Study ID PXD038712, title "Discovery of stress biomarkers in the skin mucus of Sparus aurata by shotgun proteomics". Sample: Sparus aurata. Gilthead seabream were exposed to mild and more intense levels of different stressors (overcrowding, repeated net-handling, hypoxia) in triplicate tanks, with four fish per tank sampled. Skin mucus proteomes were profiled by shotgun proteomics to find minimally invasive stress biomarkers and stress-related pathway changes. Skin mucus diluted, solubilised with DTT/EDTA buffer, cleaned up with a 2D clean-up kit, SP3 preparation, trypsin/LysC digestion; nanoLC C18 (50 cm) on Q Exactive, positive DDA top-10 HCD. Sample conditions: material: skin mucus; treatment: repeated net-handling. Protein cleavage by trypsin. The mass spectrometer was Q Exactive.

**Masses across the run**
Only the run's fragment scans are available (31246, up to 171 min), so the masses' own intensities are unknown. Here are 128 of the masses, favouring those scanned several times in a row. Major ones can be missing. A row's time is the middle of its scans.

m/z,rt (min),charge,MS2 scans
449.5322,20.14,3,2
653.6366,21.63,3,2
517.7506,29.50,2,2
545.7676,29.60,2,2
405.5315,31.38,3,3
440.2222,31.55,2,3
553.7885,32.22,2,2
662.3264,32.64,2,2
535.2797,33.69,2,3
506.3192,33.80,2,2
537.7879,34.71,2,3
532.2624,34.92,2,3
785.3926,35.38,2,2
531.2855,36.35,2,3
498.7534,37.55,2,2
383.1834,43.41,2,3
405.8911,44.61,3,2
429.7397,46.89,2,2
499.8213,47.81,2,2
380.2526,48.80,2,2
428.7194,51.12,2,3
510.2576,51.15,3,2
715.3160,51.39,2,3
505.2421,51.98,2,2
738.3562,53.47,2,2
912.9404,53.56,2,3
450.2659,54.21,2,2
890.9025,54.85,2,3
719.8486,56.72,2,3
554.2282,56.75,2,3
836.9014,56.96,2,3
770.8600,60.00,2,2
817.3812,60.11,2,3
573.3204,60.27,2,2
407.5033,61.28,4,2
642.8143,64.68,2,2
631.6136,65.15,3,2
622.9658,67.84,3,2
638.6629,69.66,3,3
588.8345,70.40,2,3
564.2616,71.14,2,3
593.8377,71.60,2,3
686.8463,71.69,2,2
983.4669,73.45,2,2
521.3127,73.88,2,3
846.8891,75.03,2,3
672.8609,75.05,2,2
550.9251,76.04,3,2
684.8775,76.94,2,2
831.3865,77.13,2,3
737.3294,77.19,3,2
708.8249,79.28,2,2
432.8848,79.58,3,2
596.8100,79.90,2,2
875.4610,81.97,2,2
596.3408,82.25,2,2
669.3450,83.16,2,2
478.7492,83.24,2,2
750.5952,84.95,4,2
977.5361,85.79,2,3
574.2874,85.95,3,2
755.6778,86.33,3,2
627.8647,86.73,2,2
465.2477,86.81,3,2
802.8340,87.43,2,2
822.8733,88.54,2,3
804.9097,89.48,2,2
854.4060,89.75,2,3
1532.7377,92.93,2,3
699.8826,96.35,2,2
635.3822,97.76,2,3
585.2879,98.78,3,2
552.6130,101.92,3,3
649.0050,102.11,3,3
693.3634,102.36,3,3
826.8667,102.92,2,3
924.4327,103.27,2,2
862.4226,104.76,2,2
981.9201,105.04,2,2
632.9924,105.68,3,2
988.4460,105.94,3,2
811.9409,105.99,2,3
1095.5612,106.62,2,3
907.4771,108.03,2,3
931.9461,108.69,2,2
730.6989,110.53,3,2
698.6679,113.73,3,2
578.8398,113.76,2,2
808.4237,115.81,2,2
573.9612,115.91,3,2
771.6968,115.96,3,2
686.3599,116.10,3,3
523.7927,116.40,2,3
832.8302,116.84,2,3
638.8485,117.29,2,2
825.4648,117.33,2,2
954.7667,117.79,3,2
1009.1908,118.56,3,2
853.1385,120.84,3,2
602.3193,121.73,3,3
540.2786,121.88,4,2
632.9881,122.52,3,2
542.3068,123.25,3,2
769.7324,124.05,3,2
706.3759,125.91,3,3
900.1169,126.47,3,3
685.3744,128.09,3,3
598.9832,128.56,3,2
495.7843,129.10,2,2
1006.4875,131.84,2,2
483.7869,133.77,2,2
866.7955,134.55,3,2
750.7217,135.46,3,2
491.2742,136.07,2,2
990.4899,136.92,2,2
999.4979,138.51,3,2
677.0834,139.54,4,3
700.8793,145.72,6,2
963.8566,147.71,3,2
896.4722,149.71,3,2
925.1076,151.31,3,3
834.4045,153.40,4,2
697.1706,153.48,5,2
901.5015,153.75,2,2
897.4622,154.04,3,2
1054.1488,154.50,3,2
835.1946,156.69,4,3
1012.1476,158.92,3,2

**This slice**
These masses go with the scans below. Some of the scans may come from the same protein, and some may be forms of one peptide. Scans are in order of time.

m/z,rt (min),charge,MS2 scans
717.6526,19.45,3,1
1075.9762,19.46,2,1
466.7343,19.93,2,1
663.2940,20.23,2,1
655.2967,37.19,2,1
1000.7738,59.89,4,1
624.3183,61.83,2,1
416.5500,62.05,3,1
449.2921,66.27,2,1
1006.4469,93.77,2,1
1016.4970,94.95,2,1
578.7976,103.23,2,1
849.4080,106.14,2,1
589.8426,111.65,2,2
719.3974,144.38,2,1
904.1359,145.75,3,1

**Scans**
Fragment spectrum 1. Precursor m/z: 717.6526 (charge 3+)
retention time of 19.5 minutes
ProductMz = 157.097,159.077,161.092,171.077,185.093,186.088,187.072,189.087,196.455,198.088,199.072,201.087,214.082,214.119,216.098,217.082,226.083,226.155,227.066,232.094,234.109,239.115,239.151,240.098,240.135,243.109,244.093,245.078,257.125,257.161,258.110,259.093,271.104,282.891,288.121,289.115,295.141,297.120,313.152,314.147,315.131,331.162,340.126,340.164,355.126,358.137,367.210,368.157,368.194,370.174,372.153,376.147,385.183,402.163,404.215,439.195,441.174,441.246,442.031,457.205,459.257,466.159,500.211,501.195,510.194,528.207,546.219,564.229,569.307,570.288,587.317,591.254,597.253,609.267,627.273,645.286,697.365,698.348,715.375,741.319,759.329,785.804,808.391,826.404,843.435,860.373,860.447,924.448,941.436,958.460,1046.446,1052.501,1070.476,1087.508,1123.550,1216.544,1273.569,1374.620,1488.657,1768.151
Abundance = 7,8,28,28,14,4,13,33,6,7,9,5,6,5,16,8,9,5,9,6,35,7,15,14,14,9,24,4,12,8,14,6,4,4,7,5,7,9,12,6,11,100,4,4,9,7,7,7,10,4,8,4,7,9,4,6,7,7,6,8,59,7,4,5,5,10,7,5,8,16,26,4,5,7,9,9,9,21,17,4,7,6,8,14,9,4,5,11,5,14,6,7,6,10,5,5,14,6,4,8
Peptide call: STSGSGSVNTGEEDQQQKPSQ - 99%
From: ubiquitinyl hydrolase 1 (ATXN3, A0A671W4T9)
Peaks accounted for: PS-CO internal (157.10); TG internal (159.08); a2 (161.09); b2-H2O (171.08); PS internal (185.09); GE internal (187.07); b2 (189.09); SGS-H2O internal (214.08); VN internal (214.12); y2-H2O (216.10); y2-NH3 (217.08); KP internal (226.16); ED-H2O internal (227.07); SGS internal (232.09); y2 (234.11); DQ internal (244.09); ED internal (245.08); QQ internal (257.13); QK internal (257.16); b3-H2O (258.11); EE internal (259.09); TGE internal (288.12); SGSG internal (289.12); y3-H2O (313.15); b4-H2O (315.13); y3 (331.16); DQQ internal (372.15); QQQ internal (385.18); b5-H2O (402.16); y4-H2O (441.25); y4 (459.26); DQQQ internal (500.21); EDQQ internal (501.20); b7-H2O (546.22); b7 (564.23); y5-H2O (569.31); y5-NH3 (570.29); y5 (587.32); b8-H2O (645.29); y6-H2O (697.37); y6-NH3 (698.35); y6 (715.38); b9-H2O (759.33); y7-NH3 (826.40); y7 (843.44); b10-H2O (860.37); y8-NH3 (941.44); y8 (958.46); b12-H2O (1046.45); y9-NH3 (1070.48); y9 (1087.51); y10 (1216.54); y11 (1273.57); y12 (1374.62); y13 (1488.66)

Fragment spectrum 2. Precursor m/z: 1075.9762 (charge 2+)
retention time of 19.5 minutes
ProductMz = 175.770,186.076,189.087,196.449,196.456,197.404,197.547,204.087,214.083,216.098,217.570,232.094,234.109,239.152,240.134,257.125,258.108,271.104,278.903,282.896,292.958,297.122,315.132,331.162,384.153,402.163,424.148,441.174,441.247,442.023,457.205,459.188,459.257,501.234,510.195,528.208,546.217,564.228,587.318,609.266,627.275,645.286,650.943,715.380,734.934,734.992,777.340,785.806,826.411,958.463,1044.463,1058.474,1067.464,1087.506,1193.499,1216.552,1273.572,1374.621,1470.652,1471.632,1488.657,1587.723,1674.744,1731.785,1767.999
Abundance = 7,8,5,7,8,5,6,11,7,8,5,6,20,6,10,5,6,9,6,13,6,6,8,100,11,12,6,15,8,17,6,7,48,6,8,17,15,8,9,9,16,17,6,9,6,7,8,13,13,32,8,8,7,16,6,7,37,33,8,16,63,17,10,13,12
Same neutral mass as scan 1, in a different charge state and at about the same time. Shared peaks include scan 1's y5, y6, y8, y9, y10, y11, y12 and y13.
Peptide call: STSGSGSVNTGEEDQQQKPSQ - 99%
From: ubiquitinyl hydrolase 1 (ATXN3, A0A671W4T9)
Peaks accounted for: b2 (189.09); SGS-H2O internal (214.08); y2-H2O (216.10); SGS internal (232.09); y2 (234.11); QQ internal (257.13); b3-H2O (258.11); b4-H2O (315.13); y3 (331.16); b5-H2O (402.16); y4-H2O (441.25); b6-H2O (459.19); y4 (459.26); b7-H2O (546.22); b7 (564.23); y5 (587.32); b8-H2O (645.29); y6 (715.38); b9 (777.34); y7-NH3 (826.41); y8 (958.46); prec-NH3++ (1067.46); y9 (1087.51); b13 (1193.50); y10 (1216.55); y11 (1273.57); y12 (1374.62); y13-H2O (1470.65); y13-NH3 (1471.63); y13 (1488.66); y14 (1587.72); y15 (1674.74); y16 (1731.79)

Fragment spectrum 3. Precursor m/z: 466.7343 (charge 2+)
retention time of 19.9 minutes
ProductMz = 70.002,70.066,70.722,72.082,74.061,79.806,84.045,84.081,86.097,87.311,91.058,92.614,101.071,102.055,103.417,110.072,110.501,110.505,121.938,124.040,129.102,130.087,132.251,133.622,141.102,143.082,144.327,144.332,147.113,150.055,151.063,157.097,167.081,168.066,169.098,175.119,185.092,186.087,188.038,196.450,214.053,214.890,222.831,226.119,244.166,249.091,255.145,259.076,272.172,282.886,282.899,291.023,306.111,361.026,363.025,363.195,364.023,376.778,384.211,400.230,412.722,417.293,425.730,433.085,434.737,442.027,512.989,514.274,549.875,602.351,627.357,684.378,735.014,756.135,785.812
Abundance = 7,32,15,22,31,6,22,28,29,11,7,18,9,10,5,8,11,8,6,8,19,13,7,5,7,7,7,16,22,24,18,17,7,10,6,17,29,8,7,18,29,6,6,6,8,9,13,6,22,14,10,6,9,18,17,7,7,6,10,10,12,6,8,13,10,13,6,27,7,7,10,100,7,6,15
Peptide call: TM(ox)GLNQPR - 99%
From: Dual specificity mitogen-activated protein kinase kinase 2 (map2k2b, A0A671X2R8)
Peaks accounted for: imm(P) (70.07); a1 (74.06); imm(Q-NH3) (84.05); imm(L/I) (86.10); imm(Q) (101.07); y1 (175.12); b2-CH4SO (185.09); b2 (249.09); y2-NH3 (255.15); y2 (272.17); b3 (306.11); y3 (400.23); prec-CH4SO++ (434.74); y4 (514.27); y5 (627.36); y6 (684.38)

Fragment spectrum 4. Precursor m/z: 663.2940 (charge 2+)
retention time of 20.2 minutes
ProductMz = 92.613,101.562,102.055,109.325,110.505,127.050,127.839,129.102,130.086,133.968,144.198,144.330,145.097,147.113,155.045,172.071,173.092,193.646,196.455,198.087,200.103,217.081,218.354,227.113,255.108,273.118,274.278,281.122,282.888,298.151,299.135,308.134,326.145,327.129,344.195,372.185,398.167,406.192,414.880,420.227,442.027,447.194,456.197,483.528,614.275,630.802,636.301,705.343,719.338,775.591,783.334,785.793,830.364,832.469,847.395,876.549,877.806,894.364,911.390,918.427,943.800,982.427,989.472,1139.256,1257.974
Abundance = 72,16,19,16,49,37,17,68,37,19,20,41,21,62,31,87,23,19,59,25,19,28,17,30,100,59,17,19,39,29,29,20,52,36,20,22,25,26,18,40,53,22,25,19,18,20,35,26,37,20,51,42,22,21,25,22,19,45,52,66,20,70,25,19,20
Peptide call: GNTAAQM(ox)SEC(cam)LK - 99%
From: a variant or close relative of Serpin B6 (LOC115569725, A0A671Z396)
Peaks accounted for: imm(E) (102.06); y1-H2O (129.10); y1-NH3 (130.09); y1 (147.11); b2-NH3 (155.05); b2 (172.07); b3-H2O (255.11); b3 (273.12); b4-H2O (326.15); b4-NH3 (327.13); TAAQ internal (372.19); b5-NH3 (398.17); y3 (420.23); y7-H2O++ (447.19); y7++ (456.20); y5 (636.30); y6-CH4SO (719.34); y6 (783.33); y7-CH4SO (847.40); y7-NH3 (894.36); y7 (911.39); y8-CH4SO (918.43); y8 (982.43); y9-CH4SO (989.47)

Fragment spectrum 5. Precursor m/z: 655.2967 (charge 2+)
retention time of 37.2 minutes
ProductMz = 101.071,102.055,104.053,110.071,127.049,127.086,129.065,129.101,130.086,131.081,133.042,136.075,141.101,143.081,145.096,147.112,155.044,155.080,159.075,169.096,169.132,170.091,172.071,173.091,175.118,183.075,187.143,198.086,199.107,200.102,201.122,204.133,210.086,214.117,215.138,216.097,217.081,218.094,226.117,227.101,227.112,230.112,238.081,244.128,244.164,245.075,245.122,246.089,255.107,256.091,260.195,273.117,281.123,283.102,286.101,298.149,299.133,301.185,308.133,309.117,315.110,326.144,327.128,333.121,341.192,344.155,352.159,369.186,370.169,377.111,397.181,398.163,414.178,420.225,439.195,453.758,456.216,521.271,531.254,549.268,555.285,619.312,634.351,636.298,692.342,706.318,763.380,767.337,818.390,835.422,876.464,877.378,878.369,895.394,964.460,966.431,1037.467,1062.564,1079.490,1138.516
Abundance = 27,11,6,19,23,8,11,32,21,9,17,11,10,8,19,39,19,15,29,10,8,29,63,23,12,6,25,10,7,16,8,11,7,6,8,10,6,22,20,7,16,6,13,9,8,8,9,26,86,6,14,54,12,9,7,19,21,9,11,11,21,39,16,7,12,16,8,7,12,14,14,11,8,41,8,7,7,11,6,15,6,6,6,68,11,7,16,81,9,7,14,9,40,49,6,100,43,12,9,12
Relative to scan 4, this peptide measures about 15.99 Da lighter. The peaks in common include that scan's b2, b3, y1, y3 and y5. Shifted by that mass: scan 4's y6 to 767.34, y7 to 895.39, y8 to 966.43.
Peptide call: GNTAAQMSEC(cam)LK - 99%
From: a variant or close relative of Serpin B6 (LOC115569725, A0A671Z396)
Peaks accounted for: imm(Q) (101.07); imm(E) (102.06); imm(M) (104.05); y1-H2O (129.10); y1-NH3 (130.09); imm(C(cam)) (133.04); AA internal (143.08); TA-CO internal (145.10); y1 (147.11); b2-NH3 (155.04); TA-H2O internal (155.08); b2 (172.07); TA internal (173.09); NT-H2O internal (198.09); AQ internal (200.10); NT internal (216.10); SE internal (217.08); TAA-H2O internal (226.12); TAA internal (244.13); a3 (245.12); b3-H2O (255.11); b3-NH3 (256.09); y2 (260.20); b3 (273.12); b4-H2O (326.14); b4-NH3 (327.13); b4 (344.16); SEC(cam) internal (377.11); b5-H2O (397.18); b5-NH3 (398.16); y3 (420.23); y7-H2O++ (439.20); y4-H2O (531.25); y4 (549.27); y5 (636.30); y6 (767.34); y7-H2O (877.38); y7-NH3 (878.37); y7 (895.39); y8 (966.43); y9 (1037.47); y10 (1138.52)

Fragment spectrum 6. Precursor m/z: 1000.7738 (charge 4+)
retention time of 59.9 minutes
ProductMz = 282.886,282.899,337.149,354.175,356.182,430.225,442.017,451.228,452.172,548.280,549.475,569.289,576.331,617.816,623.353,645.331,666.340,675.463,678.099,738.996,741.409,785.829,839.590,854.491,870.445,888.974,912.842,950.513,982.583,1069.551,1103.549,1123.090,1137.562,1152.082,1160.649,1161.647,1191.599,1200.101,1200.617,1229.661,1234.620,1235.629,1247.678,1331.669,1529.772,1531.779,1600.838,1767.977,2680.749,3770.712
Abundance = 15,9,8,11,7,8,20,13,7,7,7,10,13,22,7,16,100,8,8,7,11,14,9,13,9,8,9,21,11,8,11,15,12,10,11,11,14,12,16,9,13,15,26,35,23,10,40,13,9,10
Peptide call: unassigned

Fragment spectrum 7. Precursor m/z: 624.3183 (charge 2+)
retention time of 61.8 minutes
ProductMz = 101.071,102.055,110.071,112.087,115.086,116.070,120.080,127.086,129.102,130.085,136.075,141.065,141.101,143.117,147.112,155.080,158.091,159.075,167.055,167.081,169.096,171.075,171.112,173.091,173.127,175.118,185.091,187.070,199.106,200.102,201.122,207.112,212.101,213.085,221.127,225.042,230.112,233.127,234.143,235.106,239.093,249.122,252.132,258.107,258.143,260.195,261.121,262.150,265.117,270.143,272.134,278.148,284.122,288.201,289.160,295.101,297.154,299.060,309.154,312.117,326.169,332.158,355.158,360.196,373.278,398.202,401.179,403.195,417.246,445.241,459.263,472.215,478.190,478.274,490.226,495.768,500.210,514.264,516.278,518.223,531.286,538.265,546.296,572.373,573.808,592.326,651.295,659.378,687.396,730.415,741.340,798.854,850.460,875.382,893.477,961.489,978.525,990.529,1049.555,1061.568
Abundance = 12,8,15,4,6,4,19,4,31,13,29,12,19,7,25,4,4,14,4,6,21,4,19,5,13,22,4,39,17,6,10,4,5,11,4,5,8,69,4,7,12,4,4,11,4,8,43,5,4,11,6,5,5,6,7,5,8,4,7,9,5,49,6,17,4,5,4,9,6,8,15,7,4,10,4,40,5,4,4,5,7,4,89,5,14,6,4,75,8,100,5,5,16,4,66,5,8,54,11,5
Peptide call: ADAPYALSVANR - 90%
From: Serpin B6 (LOC115569725, A0A671Z396)
Peaks accounted for: imm(R-NH3) (112.09); imm(Y) (136.08); AP-CO internal (141.10); VA-CO internal (143.12); y1-NH3 (158.09); a2 (159.08); AP internal (169.10); VA internal (171.11); LS-CO internal (173.13); y1 (175.12); b2 (187.07); LS internal (201.12); YA-CO internal (207.11); a3 (230.11); PY-CO internal (233.13); YA internal (235.11); b3 (258.11); SVA internal (258.14); PY internal (261.12); y2-NH3 (272.13); DAP internal (284.12); y2 (289.16); APY internal (332.16); b4 (355.16); y3 (360.20); APYA internal (403.20); PYAL internal (445.24); y4 (459.26); a5 (490.23); y9++ (495.77); b5-H2O (500.21); b5 (518.22); y10++ (531.29); y5 (546.30); y6 (659.38); y7 (730.42); y8 (893.48); y9 (990.53); y10 (1061.57)
Probably co-isolated: TPAQYDAQLLK (2+, m/z 624.34): y1 (147.11); b2 (199.11); y2 (260.20); b3 (270.14); y3 (373.28); b4 (398.20); y5 (572.37); y6 (687.40); y7 (850.46); b8 (875.38); y9 (1049.56)

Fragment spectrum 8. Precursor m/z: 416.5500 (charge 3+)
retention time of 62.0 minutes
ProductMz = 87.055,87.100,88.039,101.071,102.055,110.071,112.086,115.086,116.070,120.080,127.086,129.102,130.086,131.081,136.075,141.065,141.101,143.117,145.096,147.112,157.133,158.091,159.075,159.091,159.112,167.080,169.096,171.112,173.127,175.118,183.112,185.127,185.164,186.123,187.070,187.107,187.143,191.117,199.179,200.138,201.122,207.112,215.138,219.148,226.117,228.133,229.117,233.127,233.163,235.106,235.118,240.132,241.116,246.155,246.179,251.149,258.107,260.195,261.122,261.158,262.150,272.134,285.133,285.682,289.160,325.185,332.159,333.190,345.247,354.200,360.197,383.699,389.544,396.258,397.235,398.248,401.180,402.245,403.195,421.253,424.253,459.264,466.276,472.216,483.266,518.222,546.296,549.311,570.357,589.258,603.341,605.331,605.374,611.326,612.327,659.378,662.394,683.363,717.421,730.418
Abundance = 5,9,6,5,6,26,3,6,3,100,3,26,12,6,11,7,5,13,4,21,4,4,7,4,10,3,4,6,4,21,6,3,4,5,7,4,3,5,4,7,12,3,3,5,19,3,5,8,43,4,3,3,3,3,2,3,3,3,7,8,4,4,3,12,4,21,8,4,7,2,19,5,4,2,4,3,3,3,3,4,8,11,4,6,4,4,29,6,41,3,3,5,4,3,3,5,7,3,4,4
The same neutral mass as scan 7, at another charge and at about the same time. The peaks in common include that scan's b5, y1, y2, y3, y4, y5, y6 and y7.
Peptide call: ADAPYALSVANR - 99%
From: Serpin B6 (LOC115569725, A0A671Z396)
Peaks accounted for: imm(N) (87.06); imm(D) (88.04); imm(R-NH3) (112.09); imm(Y) (136.08); y1-NH3 (158.09); a2 (159.08); y1 (175.12); b2 (187.07); b3 (258.11); y2-NH3 (272.13); y2 (289.16); y3 (360.20); y4 (459.26); b5 (518.22); y5 (546.30); b6 (589.26); y6 (659.38); y7 (730.42)

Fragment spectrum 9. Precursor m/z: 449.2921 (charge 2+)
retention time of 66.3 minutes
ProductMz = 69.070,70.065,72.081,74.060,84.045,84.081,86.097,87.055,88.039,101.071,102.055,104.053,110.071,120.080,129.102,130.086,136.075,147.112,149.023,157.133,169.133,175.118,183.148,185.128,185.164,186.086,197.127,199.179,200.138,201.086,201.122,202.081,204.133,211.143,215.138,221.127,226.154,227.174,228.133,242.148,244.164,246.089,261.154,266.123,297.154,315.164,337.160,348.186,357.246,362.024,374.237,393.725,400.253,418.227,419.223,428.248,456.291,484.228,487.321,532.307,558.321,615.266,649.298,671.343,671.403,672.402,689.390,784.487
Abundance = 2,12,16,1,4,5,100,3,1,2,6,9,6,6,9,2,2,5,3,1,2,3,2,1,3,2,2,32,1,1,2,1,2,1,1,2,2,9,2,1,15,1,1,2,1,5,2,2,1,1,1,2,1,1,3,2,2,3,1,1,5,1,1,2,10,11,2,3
Peptide call: ILISNLPK - 99%
From: Interferon-induced protein 35 (IFI35, A0A671X926)
Peaks accounted for: imm(P) (70.07); imm(K-NH3) (84.08); imm(L/I) (86.10); imm(N) (87.06); y1-H2O (129.10); y1-NH3 (130.09); y1 (147.11); LP-CO internal (183.15); a2 (199.18); NL-CO internal (200.14); IS internal (201.12); SN internal (202.08); LP internal (211.14); y2-H2O (226.15); b2 (227.17); NL internal (228.13); y2 (244.16); ISN-H2O internal (297.15); ISN internal (315.16); y3 (357.25); LISN internal (428.25); y5 (558.32); y6 (671.40); y7 (784.49)

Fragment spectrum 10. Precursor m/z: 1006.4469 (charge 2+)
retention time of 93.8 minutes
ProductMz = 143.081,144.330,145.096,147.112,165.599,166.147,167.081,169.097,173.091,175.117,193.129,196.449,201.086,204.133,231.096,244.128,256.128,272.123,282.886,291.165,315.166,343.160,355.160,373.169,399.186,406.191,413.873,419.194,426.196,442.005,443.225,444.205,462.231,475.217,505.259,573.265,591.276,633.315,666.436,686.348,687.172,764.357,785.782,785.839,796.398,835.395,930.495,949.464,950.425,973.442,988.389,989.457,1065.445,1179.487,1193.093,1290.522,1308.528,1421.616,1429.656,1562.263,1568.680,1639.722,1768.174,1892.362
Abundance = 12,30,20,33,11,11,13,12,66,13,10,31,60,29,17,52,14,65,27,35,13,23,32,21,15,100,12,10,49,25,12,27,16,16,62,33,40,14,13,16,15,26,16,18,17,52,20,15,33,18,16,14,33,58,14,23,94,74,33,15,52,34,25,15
Peptide call: TAAEAFLENDDAC(cam)VVDSGK - 99%
From: Zgc:152951 (zgc:152951, A0A671XD13)
Peaks accounted for: AA internal (143.08); a2 (145.10); y1 (147.11); b2 (173.09); AE internal (201.09); y2 (204.13); b3 (244.13); AAE internal (272.12); y3 (291.17); AAEA internal (343.16); b4-H2O (355.16); b4 (373.17); y4 (406.19); AEAF internal (419.19); b5-H2O (426.20); b5 (444.21); y5 (505.26); b6-H2O (573.27); b6 (591.28); b7-H2O (686.35); y7 (764.36); y8 (835.40); y9 (950.43); y10 (1065.45); y11 (1179.49); y12-H2O (1290.52); y12 (1308.53); y13 (1421.62); y14 (1568.68); y15 (1639.72)

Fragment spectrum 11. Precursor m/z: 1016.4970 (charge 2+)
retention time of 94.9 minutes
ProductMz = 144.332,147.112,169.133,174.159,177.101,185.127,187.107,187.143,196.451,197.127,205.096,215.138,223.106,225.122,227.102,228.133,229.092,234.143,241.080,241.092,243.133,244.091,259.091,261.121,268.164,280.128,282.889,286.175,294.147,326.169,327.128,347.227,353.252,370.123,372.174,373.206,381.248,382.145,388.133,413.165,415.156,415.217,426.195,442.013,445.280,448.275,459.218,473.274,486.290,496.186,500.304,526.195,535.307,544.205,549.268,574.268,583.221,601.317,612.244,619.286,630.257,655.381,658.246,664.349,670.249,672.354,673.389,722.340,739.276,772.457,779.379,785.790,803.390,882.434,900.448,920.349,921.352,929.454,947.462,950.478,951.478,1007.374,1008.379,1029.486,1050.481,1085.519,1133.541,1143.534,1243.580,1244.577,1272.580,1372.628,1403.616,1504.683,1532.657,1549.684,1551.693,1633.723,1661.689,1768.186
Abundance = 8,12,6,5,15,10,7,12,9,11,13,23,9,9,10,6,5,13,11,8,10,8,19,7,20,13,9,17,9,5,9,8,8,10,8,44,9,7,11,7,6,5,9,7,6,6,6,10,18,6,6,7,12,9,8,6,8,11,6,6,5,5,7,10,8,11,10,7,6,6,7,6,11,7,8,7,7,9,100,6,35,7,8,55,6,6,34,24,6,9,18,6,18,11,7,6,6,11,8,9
Peptide call: LATIEDQQWPADESTLSK - 99%
From: Rho GTPase activating protein 1 (ARHGAP1, A0A671YF48)
Peaks accounted for: y1 (147.11); b2 (185.13); y2 (234.14); b3-H2O (268.16); b3 (286.18); y3 (347.23); b4-H2O (381.25); PADE internal (413.17); ATIE internal (415.22); y4 (448.28); y5 (535.31); y6 (664.35); y7 (779.38); y9-H2O (929.45); y9 (947.46); b9 (1085.52); y10 (1133.54); y11-H2O (1243.58); y11-NH3 (1244.58); y12-NH3 (1372.63); y13 (1504.68); y14 (1633.72)

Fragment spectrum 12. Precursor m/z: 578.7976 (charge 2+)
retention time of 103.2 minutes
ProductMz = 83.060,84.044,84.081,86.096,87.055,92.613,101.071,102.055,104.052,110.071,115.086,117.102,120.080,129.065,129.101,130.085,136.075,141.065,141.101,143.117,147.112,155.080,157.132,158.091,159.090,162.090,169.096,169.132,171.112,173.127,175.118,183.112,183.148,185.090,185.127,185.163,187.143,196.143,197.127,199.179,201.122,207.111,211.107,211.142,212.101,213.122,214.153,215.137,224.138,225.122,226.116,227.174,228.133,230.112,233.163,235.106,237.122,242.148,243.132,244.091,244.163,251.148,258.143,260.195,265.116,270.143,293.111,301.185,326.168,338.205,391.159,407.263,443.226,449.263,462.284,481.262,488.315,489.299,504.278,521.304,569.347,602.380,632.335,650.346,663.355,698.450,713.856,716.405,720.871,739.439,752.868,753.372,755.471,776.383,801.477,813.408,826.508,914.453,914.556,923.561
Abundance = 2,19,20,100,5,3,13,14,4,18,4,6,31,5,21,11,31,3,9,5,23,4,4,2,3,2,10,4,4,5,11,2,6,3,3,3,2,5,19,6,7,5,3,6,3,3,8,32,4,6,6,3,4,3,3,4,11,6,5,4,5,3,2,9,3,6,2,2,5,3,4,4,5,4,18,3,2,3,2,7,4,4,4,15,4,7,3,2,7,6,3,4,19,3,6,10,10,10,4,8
Peptide call: ELTYENFLK - 99%
From: a variant or close relative of Serpin B6 (LOC115569725, A0A671Z396)
Peaks accounted for: imm(E-H2O) (84.04); imm(K-NH3) (84.08); imm(L/I) (86.10); imm(N) (87.06); a1 (102.06); imm(F) (120.08); y1-H2O (129.10); y1-NH3 (130.09); imm(Y) (136.08); y1 (147.11); a2 (215.14); b2-H2O (225.12); b2 (243.13); y2 (260.20); b3-H2O (326.17); ENF internal (391.16); y3 (407.26); y4-NH3 (504.28); y4 (521.30); y5-H2O (632.34); y5 (650.35); y6 (813.41); y7 (914.45)
Probably co-isolated: FSPAGPILSIR (2+, m/z 579.34): y1 (175.12); b2 (235.11); y4 (488.32); y6 (698.45); y7 (755.47); y8 (826.51); y9 (923.56)

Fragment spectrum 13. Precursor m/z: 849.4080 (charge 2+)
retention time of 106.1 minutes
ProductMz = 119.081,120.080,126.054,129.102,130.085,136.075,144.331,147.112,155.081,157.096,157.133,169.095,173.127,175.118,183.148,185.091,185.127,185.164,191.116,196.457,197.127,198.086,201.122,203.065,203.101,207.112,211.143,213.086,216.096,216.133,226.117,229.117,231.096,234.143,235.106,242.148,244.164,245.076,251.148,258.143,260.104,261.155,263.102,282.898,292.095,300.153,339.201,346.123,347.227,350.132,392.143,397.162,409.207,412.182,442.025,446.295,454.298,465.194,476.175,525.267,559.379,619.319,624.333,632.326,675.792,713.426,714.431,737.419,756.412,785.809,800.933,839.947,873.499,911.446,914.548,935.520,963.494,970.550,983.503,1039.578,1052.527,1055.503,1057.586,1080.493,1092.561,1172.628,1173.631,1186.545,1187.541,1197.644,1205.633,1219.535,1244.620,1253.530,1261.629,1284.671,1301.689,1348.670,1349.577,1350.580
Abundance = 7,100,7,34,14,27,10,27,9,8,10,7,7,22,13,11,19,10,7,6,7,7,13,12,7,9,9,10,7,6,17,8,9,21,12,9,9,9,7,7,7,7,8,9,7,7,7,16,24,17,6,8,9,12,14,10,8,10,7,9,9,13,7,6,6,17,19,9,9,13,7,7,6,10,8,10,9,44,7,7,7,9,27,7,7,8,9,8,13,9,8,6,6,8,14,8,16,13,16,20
Peptide call: SDFSGM(ox)SPANELVLSK - 99%
From: a variant or close relative of Serpin B6 (LOC115569725, A0A671Z396)
Peaks accounted for: imm(F) (120.08); y1-H2O (129.10); y1-NH3 (130.09); y1 (147.11); b2 (203.07); y2-H2O (216.13); y2 (234.14); SGM(ox) internal (292.10); y3 (347.23); b3 (350.13); PANE internal (412.18); y4 (446.30); b5-H2O (476.18); PANEL internal (525.27); y5 (559.38); PANELV internal (624.33); y8 (873.50); y9 (970.55); y10-H2O (1039.58); y10 (1057.59); y12-CH4SO (1197.64); y12-NH3 (1244.62); y12 (1261.63); y13-CH4SO (1284.67); y13 (1348.67)

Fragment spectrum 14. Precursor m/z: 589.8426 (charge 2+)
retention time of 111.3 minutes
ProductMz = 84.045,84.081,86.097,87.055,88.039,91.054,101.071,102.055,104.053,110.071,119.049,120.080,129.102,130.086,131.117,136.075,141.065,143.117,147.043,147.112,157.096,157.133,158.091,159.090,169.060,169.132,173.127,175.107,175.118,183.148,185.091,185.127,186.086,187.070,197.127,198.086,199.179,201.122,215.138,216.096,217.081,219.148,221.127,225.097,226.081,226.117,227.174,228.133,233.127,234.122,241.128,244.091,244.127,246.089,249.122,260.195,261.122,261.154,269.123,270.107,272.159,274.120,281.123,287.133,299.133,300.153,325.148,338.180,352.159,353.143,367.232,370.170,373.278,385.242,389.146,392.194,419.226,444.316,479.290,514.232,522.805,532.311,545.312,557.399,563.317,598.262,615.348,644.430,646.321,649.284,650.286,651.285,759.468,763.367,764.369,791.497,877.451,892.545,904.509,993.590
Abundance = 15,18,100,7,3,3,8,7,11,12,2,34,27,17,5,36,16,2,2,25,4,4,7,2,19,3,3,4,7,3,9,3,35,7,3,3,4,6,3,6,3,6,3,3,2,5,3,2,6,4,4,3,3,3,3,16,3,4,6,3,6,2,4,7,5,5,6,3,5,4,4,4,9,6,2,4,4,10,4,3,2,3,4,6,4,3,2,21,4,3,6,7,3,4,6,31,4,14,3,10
Peptide call: ANTTFSLALLK - 99%
From: Serpin B6 (LOC115569725, A0A671Z396)
Peaks accounted for: imm(K-NH3) (84.08); imm(L/I) (86.10); imm(N) (87.06); imm(F) (120.08); y1-H2O (129.10); y1-NH3 (130.09); y1 (147.11); LA-CO internal (157.13); a2 (158.09); b2-NH3 (169.06); SL-CO internal (173.13); LA internal (185.13); b2 (186.09); NT-H2O internal (198.09); LL-CO internal (199.18); SL internal (201.12); NT internal (216.10); TF-CO internal (221.13); LL internal (227.17); TF internal (249.12); y2 (260.20); b3-H2O (269.12); b3-NH3 (270.11); SLA internal (272.16); b3 (287.13); b4-H2O (370.17); y3 (373.28); SLAL internal (385.24); FSLA internal (419.23); y4 (444.32); y10-H2O++ (545.31); y5 (557.40); y6 (644.43); y7 (791.50); y8 (892.55); y9 (993.59)

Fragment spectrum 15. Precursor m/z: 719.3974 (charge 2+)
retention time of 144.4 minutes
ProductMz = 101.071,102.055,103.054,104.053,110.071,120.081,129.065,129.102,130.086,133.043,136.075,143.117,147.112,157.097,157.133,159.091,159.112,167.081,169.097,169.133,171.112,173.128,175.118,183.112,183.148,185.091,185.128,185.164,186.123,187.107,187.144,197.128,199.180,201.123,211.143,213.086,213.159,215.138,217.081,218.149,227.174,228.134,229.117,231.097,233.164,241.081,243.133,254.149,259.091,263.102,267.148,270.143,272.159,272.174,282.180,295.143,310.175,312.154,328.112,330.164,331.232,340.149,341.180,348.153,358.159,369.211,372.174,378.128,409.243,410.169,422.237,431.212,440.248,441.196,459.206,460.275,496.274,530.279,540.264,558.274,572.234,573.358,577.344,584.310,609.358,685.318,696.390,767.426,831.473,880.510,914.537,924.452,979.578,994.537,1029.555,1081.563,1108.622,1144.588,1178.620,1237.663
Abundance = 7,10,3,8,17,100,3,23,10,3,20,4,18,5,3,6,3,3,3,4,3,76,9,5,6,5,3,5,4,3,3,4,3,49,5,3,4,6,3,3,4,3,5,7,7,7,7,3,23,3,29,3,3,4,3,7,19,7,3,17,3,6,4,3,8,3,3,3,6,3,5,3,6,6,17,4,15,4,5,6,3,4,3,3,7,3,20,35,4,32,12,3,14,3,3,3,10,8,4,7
Peptide call: SLEEVLASISVYK - 99%
From: Interferon-induced protein 35 (IFI35, A0A671X926)
Peaks accounted for: imm(E) (102.06); y1-H2O (129.10); y1-NH3 (130.09); imm(Y) (136.08); y1 (147.11); LA-CO internal (157.13); SV-CO internal (159.11); SV-H2O internal (169.10); a2 (173.13); b2-H2O (183.11); LA internal (185.13); VL-CO internal (185.16); SV internal (187.11); b2 (201.12); VL internal (213.16); LE-CO internal (215.14); EV internal (229.12); EE-CO internal (231.10); EE-H2O internal (241.08); LE internal (243.13); LAS-H2O internal (254.15); EE internal (259.09); LAS internal (272.16); y2 (310.18); b3-H2O (312.15); b3 (330.16); EEV-H2O internal (340.15); EEV internal (358.16); LEE internal (372.17); y3 (409.24); a4 (431.21); b4-H2O (441.20); b4 (459.21); y4 (496.27); a5 (530.28); b5-H2O (540.26); b5 (558.27); y5 (609.36); y6 (696.39); y7 (767.43); y8 (880.51); y9 (979.58); y10 (1108.62); y11 (1237.66)

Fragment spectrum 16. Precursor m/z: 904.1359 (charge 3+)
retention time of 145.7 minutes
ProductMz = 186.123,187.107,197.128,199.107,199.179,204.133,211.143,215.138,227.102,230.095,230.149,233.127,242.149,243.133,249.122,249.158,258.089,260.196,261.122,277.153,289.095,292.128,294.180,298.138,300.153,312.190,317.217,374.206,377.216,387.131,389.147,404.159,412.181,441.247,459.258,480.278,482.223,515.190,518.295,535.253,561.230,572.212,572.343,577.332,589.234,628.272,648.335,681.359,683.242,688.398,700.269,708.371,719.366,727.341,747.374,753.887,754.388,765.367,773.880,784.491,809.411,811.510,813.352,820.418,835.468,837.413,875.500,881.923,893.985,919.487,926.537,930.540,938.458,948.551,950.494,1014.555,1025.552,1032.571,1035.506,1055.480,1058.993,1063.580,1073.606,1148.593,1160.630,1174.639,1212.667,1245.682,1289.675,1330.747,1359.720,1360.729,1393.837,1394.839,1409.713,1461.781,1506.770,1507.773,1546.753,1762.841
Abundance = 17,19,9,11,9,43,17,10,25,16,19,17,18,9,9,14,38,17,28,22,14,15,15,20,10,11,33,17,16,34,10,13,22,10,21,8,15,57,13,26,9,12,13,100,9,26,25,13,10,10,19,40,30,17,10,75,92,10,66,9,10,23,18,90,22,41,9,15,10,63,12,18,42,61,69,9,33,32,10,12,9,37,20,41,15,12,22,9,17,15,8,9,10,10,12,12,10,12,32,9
Peptide call: TKFPLTFIPEANC(cam)QILEMPYIGK - 99%
From: Serpin B6 (LOC115569725, A0A671Z396)
Peaks accounted for: y2-H2O (186.12); y2-NH3 (187.11); y2 (204.13); b2 (230.15); b5++ (294.18); PEA internal (298.14); PLT internal (312.19); y3 (317.22); PYI internal (374.21); b3 (377.22); PEAN internal (412.18); FPLT internal (459.26); y4 (480.28); PEANC(cam) internal (572.21); PLTFI internal (572.34); y5 (577.33); b6 (688.40); PEANC(cam)Q internal (700.27); y6 (708.37); b7 (835.47); y7 (837.41); y15++ (881.92); b8-H2O (930.54); y16++ (938.46); b8 (948.55); y8 (950.49); y9 (1063.58); b10 (1174.64); b11 (1245.68); b12 (1359.72); b12 M+1 (1360.73); y15 (1762.84)

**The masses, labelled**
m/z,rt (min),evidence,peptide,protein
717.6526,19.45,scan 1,STSGSGSVNTGEEDQQQKPSQ,ATXN3
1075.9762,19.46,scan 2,STSGSGSVNTGEEDQQQKPSQ,ATXN3
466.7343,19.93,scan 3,TM(ox)GLNQPR,map2k2b
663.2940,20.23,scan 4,GNTAAQM(ox)SEC(cam)LK,a variant or close relative of Serpin B6 (A0A671Z396)
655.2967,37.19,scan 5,GNTAAQMSEC(cam)LK,a variant or close relative of Serpin B6 (A0A671Z396)
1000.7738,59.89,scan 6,not assigned,-
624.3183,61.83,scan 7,ADAPYALSVANR,Serpin B6 (A0A671Z396)
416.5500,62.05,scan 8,ADAPYALSVANR,Serpin B6 (A0A671Z396)
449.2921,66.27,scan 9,ILISNLPK,IFI35
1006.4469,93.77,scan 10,TAAEAFLENDDAC(cam)VVDSGK,Zgc:152951 (A0A671XD13)
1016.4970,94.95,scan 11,LATIEDQQWPADESTLSK,ARHGAP1
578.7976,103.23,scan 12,ELTYENFLK,a variant or close relative of Serpin B6 (A0A671Z396)
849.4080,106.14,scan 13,SDFSGM(ox)SPANELVLSK,a variant or close relative of Serpin B6 (A0A671Z396)
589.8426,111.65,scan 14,ANTTFSLALLK,Serpin B6 (A0A671Z396)
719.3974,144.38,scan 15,SLEEVLASISVYK,IFI35
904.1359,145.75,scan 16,TKFPLTFIPEANC(cam)QILEMPYIGK,Serpin B6 (A0A671Z396)

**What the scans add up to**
- Scans 4, 5, 7, 8, 12, 13, 14 and 16: 6 peptides of Serpin B6 (LOC115569725, A0A671Z396) or of its close relatives.
- Scans 9 and 15: 2 peptides of Interferon-induced protein 35 (IFI35, A0A671X926). These scans cover residues 17-29 and 216-223 of its 383 residues.